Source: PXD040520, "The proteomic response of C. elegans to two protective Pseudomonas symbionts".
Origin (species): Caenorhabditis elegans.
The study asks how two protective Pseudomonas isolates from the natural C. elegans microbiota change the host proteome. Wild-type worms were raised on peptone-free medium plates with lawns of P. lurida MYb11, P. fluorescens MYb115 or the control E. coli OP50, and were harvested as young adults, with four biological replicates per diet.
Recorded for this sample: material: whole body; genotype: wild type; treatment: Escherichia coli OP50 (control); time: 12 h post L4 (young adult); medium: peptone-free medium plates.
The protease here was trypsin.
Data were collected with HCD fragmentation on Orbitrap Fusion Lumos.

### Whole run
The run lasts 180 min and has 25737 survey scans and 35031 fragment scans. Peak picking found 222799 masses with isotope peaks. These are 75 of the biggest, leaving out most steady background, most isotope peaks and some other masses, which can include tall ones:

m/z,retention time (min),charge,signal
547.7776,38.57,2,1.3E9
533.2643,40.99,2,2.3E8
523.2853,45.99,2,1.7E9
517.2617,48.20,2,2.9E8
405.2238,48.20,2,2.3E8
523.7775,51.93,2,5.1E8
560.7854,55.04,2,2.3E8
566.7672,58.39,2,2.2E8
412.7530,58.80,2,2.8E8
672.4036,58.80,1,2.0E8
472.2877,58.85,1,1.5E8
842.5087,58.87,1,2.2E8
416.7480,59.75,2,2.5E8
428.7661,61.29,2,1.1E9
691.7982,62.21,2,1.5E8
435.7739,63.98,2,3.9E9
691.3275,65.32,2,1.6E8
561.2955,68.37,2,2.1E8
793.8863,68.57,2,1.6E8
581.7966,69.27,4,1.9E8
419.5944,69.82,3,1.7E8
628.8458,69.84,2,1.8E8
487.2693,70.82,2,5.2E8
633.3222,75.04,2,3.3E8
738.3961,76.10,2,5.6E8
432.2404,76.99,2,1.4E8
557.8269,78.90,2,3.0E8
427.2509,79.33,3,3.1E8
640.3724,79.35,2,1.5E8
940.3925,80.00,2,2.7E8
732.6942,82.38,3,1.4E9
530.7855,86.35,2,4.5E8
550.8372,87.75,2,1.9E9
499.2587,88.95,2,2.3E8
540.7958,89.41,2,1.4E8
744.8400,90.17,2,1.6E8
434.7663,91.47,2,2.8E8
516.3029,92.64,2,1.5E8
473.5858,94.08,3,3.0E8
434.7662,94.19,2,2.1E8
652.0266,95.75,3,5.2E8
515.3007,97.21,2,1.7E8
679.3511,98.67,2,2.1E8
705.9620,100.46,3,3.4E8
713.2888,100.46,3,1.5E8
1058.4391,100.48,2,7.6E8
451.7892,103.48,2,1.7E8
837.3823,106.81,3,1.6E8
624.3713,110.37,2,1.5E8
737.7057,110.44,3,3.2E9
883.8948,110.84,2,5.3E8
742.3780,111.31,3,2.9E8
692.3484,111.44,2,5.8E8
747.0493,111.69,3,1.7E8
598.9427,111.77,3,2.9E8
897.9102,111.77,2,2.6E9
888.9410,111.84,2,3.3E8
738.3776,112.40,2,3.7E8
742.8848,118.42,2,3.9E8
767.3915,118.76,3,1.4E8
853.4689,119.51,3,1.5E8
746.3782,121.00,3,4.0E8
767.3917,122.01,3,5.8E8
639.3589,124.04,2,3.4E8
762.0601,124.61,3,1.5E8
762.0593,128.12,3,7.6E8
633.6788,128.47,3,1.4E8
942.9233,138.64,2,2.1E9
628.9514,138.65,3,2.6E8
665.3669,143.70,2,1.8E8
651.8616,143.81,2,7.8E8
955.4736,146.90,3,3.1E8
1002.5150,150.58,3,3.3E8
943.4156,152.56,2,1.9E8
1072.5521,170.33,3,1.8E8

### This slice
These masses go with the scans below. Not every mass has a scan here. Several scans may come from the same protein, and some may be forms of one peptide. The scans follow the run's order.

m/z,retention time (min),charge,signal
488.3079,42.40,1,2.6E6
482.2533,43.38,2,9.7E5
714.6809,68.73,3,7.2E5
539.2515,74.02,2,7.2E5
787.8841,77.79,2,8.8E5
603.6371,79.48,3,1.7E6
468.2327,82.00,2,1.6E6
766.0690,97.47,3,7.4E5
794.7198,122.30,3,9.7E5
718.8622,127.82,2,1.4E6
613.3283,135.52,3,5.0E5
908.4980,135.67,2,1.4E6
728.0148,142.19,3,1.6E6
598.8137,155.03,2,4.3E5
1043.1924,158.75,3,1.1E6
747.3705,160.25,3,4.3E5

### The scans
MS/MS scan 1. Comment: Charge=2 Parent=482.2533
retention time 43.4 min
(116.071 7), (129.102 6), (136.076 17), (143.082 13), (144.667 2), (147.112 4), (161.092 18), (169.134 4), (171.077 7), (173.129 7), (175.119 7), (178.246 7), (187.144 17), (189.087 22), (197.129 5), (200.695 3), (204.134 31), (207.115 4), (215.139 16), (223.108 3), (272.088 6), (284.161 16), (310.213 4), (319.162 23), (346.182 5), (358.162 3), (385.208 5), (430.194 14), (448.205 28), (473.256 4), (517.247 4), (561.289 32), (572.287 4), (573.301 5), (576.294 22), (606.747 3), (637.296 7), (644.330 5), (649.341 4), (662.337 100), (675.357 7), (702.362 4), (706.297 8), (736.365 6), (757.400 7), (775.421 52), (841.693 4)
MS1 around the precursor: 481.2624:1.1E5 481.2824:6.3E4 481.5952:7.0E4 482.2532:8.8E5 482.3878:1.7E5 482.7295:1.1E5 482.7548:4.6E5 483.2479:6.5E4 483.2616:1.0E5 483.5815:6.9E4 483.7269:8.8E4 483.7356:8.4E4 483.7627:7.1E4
Match: STITIEDGK (near certain)
From: Fatty acid-binding protein homolog 5 (lbp-5, O01814)
Identified fragments: y1-18 at 129.102 | y1 at 147.112 | a2 at 161.092 | b2-18 at 171.077 | int(TI-28) at 187.144 | b2 at 189.087 | int(TI-18) at 197.129 | y2 at 204.134 | int(TI) at 215.139 | b3-18 at 284.161 | y3 at 319.162 | int(IED) at 358.162 | b4-18 at 385.208 | y4-18 at 430.194 | y4 at 448.205 | y5 at 561.289 | y6-18 at 644.330 | y6 at 662.337 | y7 at 775.421

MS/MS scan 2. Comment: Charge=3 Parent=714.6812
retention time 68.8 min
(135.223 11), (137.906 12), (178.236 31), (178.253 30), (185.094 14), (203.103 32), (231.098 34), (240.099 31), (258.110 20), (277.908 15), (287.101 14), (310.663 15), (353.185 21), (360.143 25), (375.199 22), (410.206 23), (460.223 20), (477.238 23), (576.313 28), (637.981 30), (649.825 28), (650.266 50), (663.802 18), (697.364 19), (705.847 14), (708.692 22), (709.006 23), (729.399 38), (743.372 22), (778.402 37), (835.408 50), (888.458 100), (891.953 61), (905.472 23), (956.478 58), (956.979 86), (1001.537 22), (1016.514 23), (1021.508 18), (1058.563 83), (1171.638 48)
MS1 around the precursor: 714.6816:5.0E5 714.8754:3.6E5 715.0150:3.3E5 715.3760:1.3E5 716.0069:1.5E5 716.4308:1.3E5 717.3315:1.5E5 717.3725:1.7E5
Match: TEELNKEVASNSELVQSSR plus a sodium ion in place of a proton (+21.982 Da), site not determined (toss-up)
From: Keratin, type I cytoskeletal 16 (KRT16, P08779, Homo sapiens) (or a close relative), a common contaminant, if the peptide is right
Identified fragments: a2 at 203.103 | b2 at 231.098 | b3 at 360.143 | y4-17 at 460.223 | y4 at 477.238 | y5 at 576.313 | y12^2 at 649.825 | b6-18 at 697.364 | precursor-17^3 at 709.006 | y14^2 at 778.402 | y15^2 at 835.408 | y16^2 at 891.953 | y17^2 at 956.478 | y17^2 iso1 at 956.979

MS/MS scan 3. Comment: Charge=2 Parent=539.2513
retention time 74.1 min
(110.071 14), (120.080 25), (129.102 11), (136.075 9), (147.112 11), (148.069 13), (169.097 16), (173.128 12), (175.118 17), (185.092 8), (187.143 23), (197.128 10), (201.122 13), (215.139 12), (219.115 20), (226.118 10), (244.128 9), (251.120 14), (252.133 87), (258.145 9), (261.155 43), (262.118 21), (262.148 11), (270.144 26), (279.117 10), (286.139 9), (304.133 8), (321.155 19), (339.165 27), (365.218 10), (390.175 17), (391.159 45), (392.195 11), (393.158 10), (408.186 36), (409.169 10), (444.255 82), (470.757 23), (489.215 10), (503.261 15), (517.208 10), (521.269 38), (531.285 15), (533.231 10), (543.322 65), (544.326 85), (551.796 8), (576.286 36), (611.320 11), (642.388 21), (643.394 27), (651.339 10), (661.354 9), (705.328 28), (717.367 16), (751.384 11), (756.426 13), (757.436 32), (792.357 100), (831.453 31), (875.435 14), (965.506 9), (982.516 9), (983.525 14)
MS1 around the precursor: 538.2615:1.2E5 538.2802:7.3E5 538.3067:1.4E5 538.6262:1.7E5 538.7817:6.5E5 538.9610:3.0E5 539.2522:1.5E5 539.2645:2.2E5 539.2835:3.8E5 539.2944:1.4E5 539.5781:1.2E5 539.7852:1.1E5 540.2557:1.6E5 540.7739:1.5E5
Match: DGLSEWQSR (very likely)
From: Peptidase M3A/M3B catalytic domain-containing protein (eelo-2, O62512)
Identified fragments: y1 at 175.118 | a3 at 258.145 | y2 at 262.148 | b3 at 286.139 | y4 at 576.286 | y5 at 705.328 | y6 at 792.357
Apparently also in the isolation window: GDFNVVPATR, charge 2, m/z 538.28; its peaks: y4 at 444.255 | b5 at 533.231 | y5 at 543.322 | y6 at 642.388

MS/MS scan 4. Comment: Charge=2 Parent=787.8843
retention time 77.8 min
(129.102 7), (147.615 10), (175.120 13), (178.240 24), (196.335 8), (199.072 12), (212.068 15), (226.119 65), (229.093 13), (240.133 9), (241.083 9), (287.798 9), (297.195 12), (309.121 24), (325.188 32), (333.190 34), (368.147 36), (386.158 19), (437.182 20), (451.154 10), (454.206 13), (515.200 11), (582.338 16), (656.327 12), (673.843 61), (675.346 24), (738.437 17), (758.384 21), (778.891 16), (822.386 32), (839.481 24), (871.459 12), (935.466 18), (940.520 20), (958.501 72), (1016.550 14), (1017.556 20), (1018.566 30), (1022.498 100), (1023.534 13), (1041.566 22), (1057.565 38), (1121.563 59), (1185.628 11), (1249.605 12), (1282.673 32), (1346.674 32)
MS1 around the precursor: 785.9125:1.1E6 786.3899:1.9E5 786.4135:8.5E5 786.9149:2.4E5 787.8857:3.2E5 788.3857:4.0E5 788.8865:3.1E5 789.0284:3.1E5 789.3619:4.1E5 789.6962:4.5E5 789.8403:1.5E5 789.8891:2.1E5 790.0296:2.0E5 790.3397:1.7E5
Match: NNPQVSLM[Oxidation]LNDGTR (near certain)
From: ERGIC-53-like protein (ile-1, G5EDE8)
Identified fragments: y1 at 175.120 | b2-17 at 212.068 | int(PQ) at 226.119 | b2 at 229.093 | b3-17 at 309.121 | int(PQV) at 325.188 | y3 at 333.190 | b4-17 at 437.182 | b4 at 454.206 | y12^2 at 673.843 | y6 at 675.346 | y7-64 at 758.384 | precursor-18^2 at 778.891 | y7 at 822.386 | y8 at 935.466 | y9-64 at 958.501 | y9 at 1022.498 | y10-64 at 1057.565 | y10 at 1121.563 | y11-64 at 1185.628 | y12-64 at 1282.673 | y12 at 1346.674

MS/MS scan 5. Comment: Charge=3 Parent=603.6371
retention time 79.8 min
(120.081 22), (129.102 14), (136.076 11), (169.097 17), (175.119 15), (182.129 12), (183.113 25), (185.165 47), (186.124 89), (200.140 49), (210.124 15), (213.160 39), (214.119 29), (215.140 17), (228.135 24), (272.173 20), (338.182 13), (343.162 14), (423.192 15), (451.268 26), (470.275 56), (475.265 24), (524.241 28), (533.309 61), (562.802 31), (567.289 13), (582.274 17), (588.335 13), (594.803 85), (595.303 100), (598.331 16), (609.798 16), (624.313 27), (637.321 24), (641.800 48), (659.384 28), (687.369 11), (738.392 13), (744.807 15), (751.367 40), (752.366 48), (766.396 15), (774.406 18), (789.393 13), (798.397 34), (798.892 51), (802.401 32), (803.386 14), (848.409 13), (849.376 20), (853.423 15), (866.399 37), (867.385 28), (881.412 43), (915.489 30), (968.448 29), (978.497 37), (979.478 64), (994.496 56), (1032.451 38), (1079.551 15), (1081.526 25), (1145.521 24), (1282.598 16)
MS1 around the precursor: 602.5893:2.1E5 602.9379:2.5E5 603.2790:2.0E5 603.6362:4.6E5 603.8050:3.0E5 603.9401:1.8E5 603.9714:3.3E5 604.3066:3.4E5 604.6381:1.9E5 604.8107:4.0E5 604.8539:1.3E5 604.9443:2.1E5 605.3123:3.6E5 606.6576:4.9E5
Match: NVLTVHIDDGM[Oxidation]QPTPR (near certain)
From: ERGIC-53-like protein (ile-1, G5EDE8)
Identified fragments: y1 at 175.119 | a2 at 186.124 | b2 at 214.119 | y2 at 272.173 | int(TVH) at 338.182 | int(LTVH) at 451.268 | y4 at 470.275 | y5 at 598.331 | y11-64^2 at 609.798 | y11^2 at 641.800 | y7-64 at 738.392 | y14-64^2 at 766.396 | y14-18^2 at 789.393 | y14^2 at 798.397 | y7 at 802.401 | y8-64 at 853.423 | y9-64 at 968.448 | y9 at 1032.451 | y10-64 at 1081.526 | y10 at 1145.521 | y11 at 1282.598

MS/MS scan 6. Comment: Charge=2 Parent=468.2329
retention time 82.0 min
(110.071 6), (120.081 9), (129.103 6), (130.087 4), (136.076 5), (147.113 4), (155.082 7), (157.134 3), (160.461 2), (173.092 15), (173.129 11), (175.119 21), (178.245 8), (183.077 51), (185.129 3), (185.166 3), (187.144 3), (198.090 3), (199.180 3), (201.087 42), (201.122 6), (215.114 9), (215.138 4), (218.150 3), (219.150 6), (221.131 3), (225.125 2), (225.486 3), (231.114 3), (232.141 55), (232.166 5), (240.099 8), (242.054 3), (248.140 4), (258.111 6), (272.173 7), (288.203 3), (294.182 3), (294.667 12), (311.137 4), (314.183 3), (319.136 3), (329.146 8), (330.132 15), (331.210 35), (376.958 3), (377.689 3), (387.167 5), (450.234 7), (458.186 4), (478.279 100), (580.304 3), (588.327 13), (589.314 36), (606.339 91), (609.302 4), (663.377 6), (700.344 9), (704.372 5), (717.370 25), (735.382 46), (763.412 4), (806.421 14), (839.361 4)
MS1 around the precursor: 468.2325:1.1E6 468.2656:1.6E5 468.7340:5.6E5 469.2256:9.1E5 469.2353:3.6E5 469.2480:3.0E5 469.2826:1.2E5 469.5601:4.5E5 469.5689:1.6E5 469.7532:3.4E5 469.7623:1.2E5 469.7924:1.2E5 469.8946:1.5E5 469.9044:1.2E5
Match: [Acetyl]-SAEQFVGR (near certain)
From: Fatty acid-binding protein homolog 5 (lbp-5, O01814)
Identified fragments: imm(F) at 120.081 | a2 at 173.092 | y1 at 175.119 | b2-18 at 183.077 | b2 at 201.087 | y2-17 at 215.114 | y2 at 232.141 | int(EQ-18) at 240.099 | int(EQ) at 258.111 | int(AEQ-18) at 311.137 | y3-17 at 314.183 | int(AEQ) at 329.146 | b3 at 330.132 | y3 at 331.210 | b4 at 458.186 | y4 at 478.279 | y5-17 at 589.314 | y5 at 606.339 | y6-18 at 717.370 | y6 at 735.382 | y7 at 806.421

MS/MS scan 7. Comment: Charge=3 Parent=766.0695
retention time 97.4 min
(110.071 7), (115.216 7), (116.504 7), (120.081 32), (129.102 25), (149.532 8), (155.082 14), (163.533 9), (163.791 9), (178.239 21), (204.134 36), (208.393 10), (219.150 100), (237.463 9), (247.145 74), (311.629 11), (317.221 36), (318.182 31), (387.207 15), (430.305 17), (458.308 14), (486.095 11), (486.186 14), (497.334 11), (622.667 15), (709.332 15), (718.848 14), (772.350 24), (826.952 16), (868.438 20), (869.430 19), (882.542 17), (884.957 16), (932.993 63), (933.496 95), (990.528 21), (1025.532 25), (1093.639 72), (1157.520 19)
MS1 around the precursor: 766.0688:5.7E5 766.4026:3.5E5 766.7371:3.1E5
Match: VFANPDGSEGTKPNPQNLLIGK (very likely)
From: Putative rRNA methyltransferase (CELE_H06I04.3, Q9N5N9)
Identified fragments: imm(F) at 120.081 | y1-18 at 129.102 | y2 at 204.134 | a2 at 219.150 | b2 at 247.145 | y3 at 317.221 | b3 at 318.182 | y4 at 430.305 | int(PDGSE) at 486.186 | y16^2 at 826.952 | y8 at 882.542 | y18^2 at 932.993 | y18^2 iso1 at 933.496 | y20^2 at 1025.532 | y10 at 1093.639

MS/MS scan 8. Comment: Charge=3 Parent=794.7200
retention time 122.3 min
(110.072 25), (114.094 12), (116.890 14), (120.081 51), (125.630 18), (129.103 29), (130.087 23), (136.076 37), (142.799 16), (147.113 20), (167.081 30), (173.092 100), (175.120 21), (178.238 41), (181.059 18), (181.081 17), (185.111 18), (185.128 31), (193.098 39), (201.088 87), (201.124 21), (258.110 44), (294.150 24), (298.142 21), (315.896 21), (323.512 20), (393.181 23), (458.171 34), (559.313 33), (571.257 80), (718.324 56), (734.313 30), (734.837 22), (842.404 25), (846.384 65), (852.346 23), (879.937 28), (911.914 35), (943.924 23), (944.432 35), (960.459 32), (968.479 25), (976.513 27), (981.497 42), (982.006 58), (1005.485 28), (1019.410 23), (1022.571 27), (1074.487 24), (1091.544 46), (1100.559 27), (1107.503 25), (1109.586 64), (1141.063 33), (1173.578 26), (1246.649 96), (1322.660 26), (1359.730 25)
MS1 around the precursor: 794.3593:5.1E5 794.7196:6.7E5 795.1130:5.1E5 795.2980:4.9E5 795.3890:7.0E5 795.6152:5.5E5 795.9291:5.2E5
Match: AEGYDTDSLAIHSTINATDFIK (very likely)
From: Putative rRNA methyltransferase (CELE_H06I04.3, Q9N5N9)
Identified fragments: imm(H) at 110.072 | imm(F) at 120.081 | y1-18 at 129.103 | y1-17 at 130.087 | imm(Y) at 136.076 | y1 at 147.113 | a2 at 173.092 | b2 at 201.088 | b3 at 258.110 | y18^2 at 981.497 | y18^2 iso1 at 982.006 | y20^2 at 1091.544 | y10 at 1109.586 | y11 at 1246.649 | y12 at 1359.730

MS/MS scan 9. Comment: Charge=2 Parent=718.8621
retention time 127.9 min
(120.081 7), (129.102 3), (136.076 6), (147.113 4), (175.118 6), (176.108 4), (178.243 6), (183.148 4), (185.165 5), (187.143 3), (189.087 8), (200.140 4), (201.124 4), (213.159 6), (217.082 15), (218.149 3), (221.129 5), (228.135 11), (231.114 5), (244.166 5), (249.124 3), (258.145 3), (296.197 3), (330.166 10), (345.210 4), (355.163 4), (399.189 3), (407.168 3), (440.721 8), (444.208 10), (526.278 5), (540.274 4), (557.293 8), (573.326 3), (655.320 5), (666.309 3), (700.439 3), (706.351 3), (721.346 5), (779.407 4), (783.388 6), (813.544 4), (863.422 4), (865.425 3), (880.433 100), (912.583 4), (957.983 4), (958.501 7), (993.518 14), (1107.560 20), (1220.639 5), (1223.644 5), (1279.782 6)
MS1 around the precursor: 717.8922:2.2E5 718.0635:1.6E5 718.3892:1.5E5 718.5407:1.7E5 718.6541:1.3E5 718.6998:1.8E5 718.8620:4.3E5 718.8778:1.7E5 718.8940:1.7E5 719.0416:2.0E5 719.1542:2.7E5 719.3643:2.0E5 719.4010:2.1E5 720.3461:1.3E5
Match: SELNLPQEFFGR (near certain)
From: CUB-like domain-containing protein (C29F3.7, O17616)
Identified fragments: imm(F) at 120.081 | y1 at 175.118 | a2 at 189.087 | int(LN-28) at 200.140 | b2 at 217.082 | int(LN) at 228.135 | b3 at 330.166 | int(PQE) at 355.163 | y7^2 at 440.721 | b4 at 444.208 | y4 at 526.278 | b5 at 557.293 | y5 at 655.320 | y6 at 783.388 | y7 at 880.433 | y8 at 993.518 | y9 at 1107.560 | y10 at 1220.639

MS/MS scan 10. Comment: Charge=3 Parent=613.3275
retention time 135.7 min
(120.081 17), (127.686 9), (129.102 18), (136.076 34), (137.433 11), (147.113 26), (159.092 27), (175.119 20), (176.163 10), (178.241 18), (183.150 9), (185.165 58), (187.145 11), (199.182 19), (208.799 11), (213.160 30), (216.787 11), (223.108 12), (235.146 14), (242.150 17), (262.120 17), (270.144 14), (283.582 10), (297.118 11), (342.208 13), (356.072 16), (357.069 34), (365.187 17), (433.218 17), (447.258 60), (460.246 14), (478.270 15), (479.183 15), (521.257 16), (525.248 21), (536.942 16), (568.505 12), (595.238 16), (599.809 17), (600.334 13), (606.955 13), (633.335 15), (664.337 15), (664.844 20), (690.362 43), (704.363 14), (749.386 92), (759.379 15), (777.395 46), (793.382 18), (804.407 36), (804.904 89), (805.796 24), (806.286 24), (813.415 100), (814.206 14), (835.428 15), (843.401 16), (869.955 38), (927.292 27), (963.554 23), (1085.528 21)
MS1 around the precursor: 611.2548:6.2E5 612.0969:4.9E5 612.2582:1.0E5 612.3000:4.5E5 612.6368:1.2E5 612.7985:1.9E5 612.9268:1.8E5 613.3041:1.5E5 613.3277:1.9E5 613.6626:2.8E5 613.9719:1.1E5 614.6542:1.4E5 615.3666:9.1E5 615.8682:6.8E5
Match: VLQGLEIELQSQLSMK plus a sodium ion in place of a proton (+21.982 Da), site not determined (very likely)
From: Keratin, type I cytoskeletal 16 (KRT16, P08779, Homo sapiens) (or a close relative), a common contaminant
Identified fragments: y1-18 at 129.102 | y1 at 147.113 | a2 at 185.165 | b2 at 213.160 | y3 at 365.187 | y4 at 478.270 | y10^2 at 599.809 | y11^2 at 664.337 | y11^2 iso1 at 664.844 | y13^2 at 749.386 | y14-17^2 at 804.904 | y14^2 at 813.415 | y15^2 at 869.955 | y9 at 1085.528

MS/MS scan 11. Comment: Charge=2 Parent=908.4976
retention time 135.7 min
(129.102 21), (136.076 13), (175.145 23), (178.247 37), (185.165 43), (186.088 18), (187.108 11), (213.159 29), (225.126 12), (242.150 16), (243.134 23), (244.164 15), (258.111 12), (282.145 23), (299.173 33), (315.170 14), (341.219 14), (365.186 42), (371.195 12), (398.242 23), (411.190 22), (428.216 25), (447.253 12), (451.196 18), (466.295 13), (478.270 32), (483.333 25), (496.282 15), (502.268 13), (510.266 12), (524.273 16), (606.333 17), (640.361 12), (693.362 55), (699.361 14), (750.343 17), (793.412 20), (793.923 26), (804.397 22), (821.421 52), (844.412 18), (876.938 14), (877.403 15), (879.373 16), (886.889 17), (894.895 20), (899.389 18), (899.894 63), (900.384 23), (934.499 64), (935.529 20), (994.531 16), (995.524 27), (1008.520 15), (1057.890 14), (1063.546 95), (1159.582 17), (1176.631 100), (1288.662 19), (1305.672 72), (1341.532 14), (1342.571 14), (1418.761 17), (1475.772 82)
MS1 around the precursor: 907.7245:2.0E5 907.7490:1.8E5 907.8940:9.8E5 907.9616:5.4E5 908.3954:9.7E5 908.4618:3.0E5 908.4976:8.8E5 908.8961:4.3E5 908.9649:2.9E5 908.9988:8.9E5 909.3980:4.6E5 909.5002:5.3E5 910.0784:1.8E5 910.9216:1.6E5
Relative to scan 10, this peptide measures about 21.98 Da lighter. The peaks in common include that scan's b2, y3 and y4. Shifted by that mass: that scan's y9 to 1063.546.
Match: VLQGLEIELQSQLSMK (near certain)
From: Keratin, type I cytoskeletal 16 (KRT16, P08779, Homo sapiens) (or a close relative), a common contaminant
Identified fragments: y1-18 at 129.102 | a2 at 185.165 | int(QG) at 186.088 | b2 at 213.159 | int(LQ) at 242.150 | int(LE) at 243.134 | int(LQG) at 299.173 | b3 at 341.219 | y3 at 365.186 | int(ELQ) at 371.195 | b4 at 398.242 | int(QGLE) at 428.216 | y4 at 478.270 | y5 at 606.333 | b6 at 640.361 | y6 at 693.362 | y14-18^2 at 793.412 | y7-17 at 804.397 | y7 at 821.421 | y8 at 934.499 | y9 at 1063.546 | y10 at 1176.631 | y11-17 at 1288.662 | y11 at 1305.672 | y12 at 1418.761 | y13 at 1475.772

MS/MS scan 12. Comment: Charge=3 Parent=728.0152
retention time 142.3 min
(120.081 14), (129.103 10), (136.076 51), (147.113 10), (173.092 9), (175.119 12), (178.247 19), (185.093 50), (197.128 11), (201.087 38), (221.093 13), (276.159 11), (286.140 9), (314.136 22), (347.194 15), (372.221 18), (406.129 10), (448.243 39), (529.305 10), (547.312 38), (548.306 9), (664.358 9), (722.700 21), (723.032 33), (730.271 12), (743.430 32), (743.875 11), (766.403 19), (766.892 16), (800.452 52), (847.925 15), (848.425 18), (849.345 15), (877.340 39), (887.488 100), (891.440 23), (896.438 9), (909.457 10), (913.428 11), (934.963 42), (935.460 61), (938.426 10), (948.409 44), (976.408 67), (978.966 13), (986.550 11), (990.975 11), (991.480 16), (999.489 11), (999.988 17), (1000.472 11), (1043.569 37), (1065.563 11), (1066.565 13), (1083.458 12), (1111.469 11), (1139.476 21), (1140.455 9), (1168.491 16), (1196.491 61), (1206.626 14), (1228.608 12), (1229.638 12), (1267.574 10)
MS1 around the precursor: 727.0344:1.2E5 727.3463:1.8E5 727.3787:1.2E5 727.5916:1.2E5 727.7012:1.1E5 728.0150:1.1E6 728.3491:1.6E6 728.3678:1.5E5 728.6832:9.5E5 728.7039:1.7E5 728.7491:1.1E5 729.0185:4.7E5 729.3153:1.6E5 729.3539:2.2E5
Match: unidentified

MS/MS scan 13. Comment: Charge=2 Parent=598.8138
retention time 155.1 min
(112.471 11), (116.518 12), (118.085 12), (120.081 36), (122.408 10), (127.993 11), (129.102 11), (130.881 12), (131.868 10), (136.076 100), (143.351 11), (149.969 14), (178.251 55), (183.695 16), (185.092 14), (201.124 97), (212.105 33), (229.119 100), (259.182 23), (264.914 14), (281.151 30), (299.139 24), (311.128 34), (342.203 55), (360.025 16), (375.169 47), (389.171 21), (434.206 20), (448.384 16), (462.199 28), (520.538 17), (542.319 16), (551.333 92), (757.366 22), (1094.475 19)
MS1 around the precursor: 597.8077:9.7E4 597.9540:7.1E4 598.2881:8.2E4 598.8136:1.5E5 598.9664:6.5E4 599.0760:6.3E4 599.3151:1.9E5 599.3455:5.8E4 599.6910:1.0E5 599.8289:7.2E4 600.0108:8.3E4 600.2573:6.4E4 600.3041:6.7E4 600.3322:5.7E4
Match: DLLISPNYYV (near certain)
From: Proteasome activator complex subunit 4 (C14C10.5, Q17971)
Identified fragments: y1 at 118.085 | imm(Y) at 136.076 | a2 at 201.124 | b2 at 229.119 | y2 at 281.151 | b3 at 342.203 | int(PNY) at 375.169 | int(SPNY) at 462.199 | b5 at 542.319

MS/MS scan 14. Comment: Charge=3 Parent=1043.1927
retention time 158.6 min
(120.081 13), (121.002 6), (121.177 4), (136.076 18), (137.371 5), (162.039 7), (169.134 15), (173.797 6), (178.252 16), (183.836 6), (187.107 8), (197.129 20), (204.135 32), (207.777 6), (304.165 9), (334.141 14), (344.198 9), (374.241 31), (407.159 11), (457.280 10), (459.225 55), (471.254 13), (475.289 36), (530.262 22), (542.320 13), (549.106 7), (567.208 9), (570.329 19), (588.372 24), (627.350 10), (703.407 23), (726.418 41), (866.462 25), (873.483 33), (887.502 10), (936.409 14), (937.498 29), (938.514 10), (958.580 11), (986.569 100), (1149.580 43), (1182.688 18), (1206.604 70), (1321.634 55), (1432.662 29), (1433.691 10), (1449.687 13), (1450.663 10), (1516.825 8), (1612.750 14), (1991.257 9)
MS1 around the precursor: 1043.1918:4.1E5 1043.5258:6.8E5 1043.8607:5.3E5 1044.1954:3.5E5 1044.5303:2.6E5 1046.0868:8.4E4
Match: KENVVGVFLPVFDAYQDGPDAYDLTGLGK (near certain)
From: V-type proton ATPase subunit D (vha-14, P34462)
Identified fragments: imm(F) at 120.081 | imm(Y) at 136.076 | int(PV-28) at 169.134 | y2-17 at 187.107 | int(PV) at 197.129 | y2 at 204.135 | int(GVF) at 304.165 | int(FDA) at 334.141 | a3 at 344.198 | y4 at 374.241 | int(YQD) at 407.159 | y5-18 at 457.280 | int(PVFD) at 459.225 | b4 at 471.254 | y5 at 475.289 | int(PVFDA) at 530.262 | b10^2 at 542.320 | b5 at 570.329 | y6 at 588.372 | b6 at 627.350 | y7 at 703.407 | b7 at 726.418 | y8 at 866.462 | b8 at 873.483 | y9 at 937.498 | a9 at 958.580 | b9 at 986.569 | y11 at 1149.580 | b11 at 1182.688 | y12 at 1206.604 | y13 at 1321.634 | y14-17 at 1432.662 | y14 at 1449.687 | y15 at 1612.750

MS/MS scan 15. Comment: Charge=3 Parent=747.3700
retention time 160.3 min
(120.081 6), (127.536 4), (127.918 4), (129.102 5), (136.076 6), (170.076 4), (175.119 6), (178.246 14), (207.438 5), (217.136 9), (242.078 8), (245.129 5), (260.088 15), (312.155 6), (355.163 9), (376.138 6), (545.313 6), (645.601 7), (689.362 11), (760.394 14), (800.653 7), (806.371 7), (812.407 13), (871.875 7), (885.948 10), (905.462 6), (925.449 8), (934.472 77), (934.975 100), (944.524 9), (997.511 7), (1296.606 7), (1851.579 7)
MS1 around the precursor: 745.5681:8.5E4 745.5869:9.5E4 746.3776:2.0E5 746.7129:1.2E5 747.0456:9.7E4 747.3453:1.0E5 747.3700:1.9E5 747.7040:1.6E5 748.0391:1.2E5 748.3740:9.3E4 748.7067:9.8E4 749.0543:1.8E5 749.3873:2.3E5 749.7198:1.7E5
Match: DGSIPFWIVSGDAIASGEQLR plus a sodium ion in place of a proton (+21.982 Da), site not determined (toss-up)
From: ERGIC-53-like protein (ile-1, G5EDE8), if the peptide is right
Identified fragments: imm(F) at 120.081 | y1 at 175.119 | int(PF-28) at 217.136 | b3-18 at 242.078 | int(PF) at 245.129 | b3 at 260.088 | b4-18 at 355.163 | y4 at 545.313 | y6 at 689.362 | y7 at 760.394 | y15^2 at 812.407 | y16^2 at 885.948 | y17-18^2 at 925.449 | y17^2 at 934.472 | y17^2 iso1 at 934.975 | y9 at 944.524 | b9-18 at 997.511 | b12 at 1296.606

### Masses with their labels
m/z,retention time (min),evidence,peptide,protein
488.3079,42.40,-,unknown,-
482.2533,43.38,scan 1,STITIEDGK,lbp-5
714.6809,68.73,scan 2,"TEELNKEVASNSELVQSSR plus a sodium ion in place of a proton (+21.982 Da), site not determined (only a guess)","KRT16 of Homo sapiens (or a close relative), a contaminant, if the peptide is right"
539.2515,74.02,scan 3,DGLSEWQSR,eelo-2
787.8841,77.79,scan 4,NNPQVSLM[Oxidation]LNDGTR,ile-1
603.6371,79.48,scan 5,NVLTVHIDDGM[Oxidation]QPTPR,ile-1
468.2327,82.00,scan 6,[Acetyl]-SAEQFVGR,lbp-5
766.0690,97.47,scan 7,VFANPDGSEGTKPNPQNLLIGK,Putative rRNA methyltransferase (Q9N5N9)
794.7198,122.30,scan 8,AEGYDTDSLAIHSTINATDFIK,Putative rRNA methyltransferase (Q9N5N9)
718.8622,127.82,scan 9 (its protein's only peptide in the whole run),SELNLPQEFFGR,C29F3.7 (rests on one peptide)
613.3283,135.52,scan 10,"VLQGLEIELQSQLSMK plus a sodium ion in place of a proton (+21.982 Da), site not determined","KRT16 of Homo sapiens (or a close relative), a contaminant"
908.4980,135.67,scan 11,VLQGLEIELQSQLSMK,"KRT16 of Homo sapiens (or a close relative), a contaminant"
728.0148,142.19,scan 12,unknown,-
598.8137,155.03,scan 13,DLLISPNYYV,C14C10.5
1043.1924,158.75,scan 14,KENVVGVFLPVFDAYQDGPDAYDLTGLGK,vha-14
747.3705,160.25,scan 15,"DGSIPFWIVSGDAIASGEQLR and a sodium ion in place of a proton (+21.982 Da), position not fixed by the fragments (only a guess)","ile-1, if the peptide is right"

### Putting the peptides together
- Scans 1 and 6: 2 peptides of Fatty acid-binding protein homolog 5 (lbp-5, O01814). These scans cover residues 2-9 and 84-92 of its 136 residues.
- Scans 4 and 5: 2 peptides of ERGIC-53-like protein (ile-1, G5EDE8). These scans cover residues 144-157 and 193-208 of its 492 residues. Scan 15 may belong here too.
- Scans 7 and 8: 2 peptides of Putative rRNA methyltransferase (CELE_H06I04.3, Q9N5N9). These scans cover residues 216-237 and 243-264 of its 833 residues.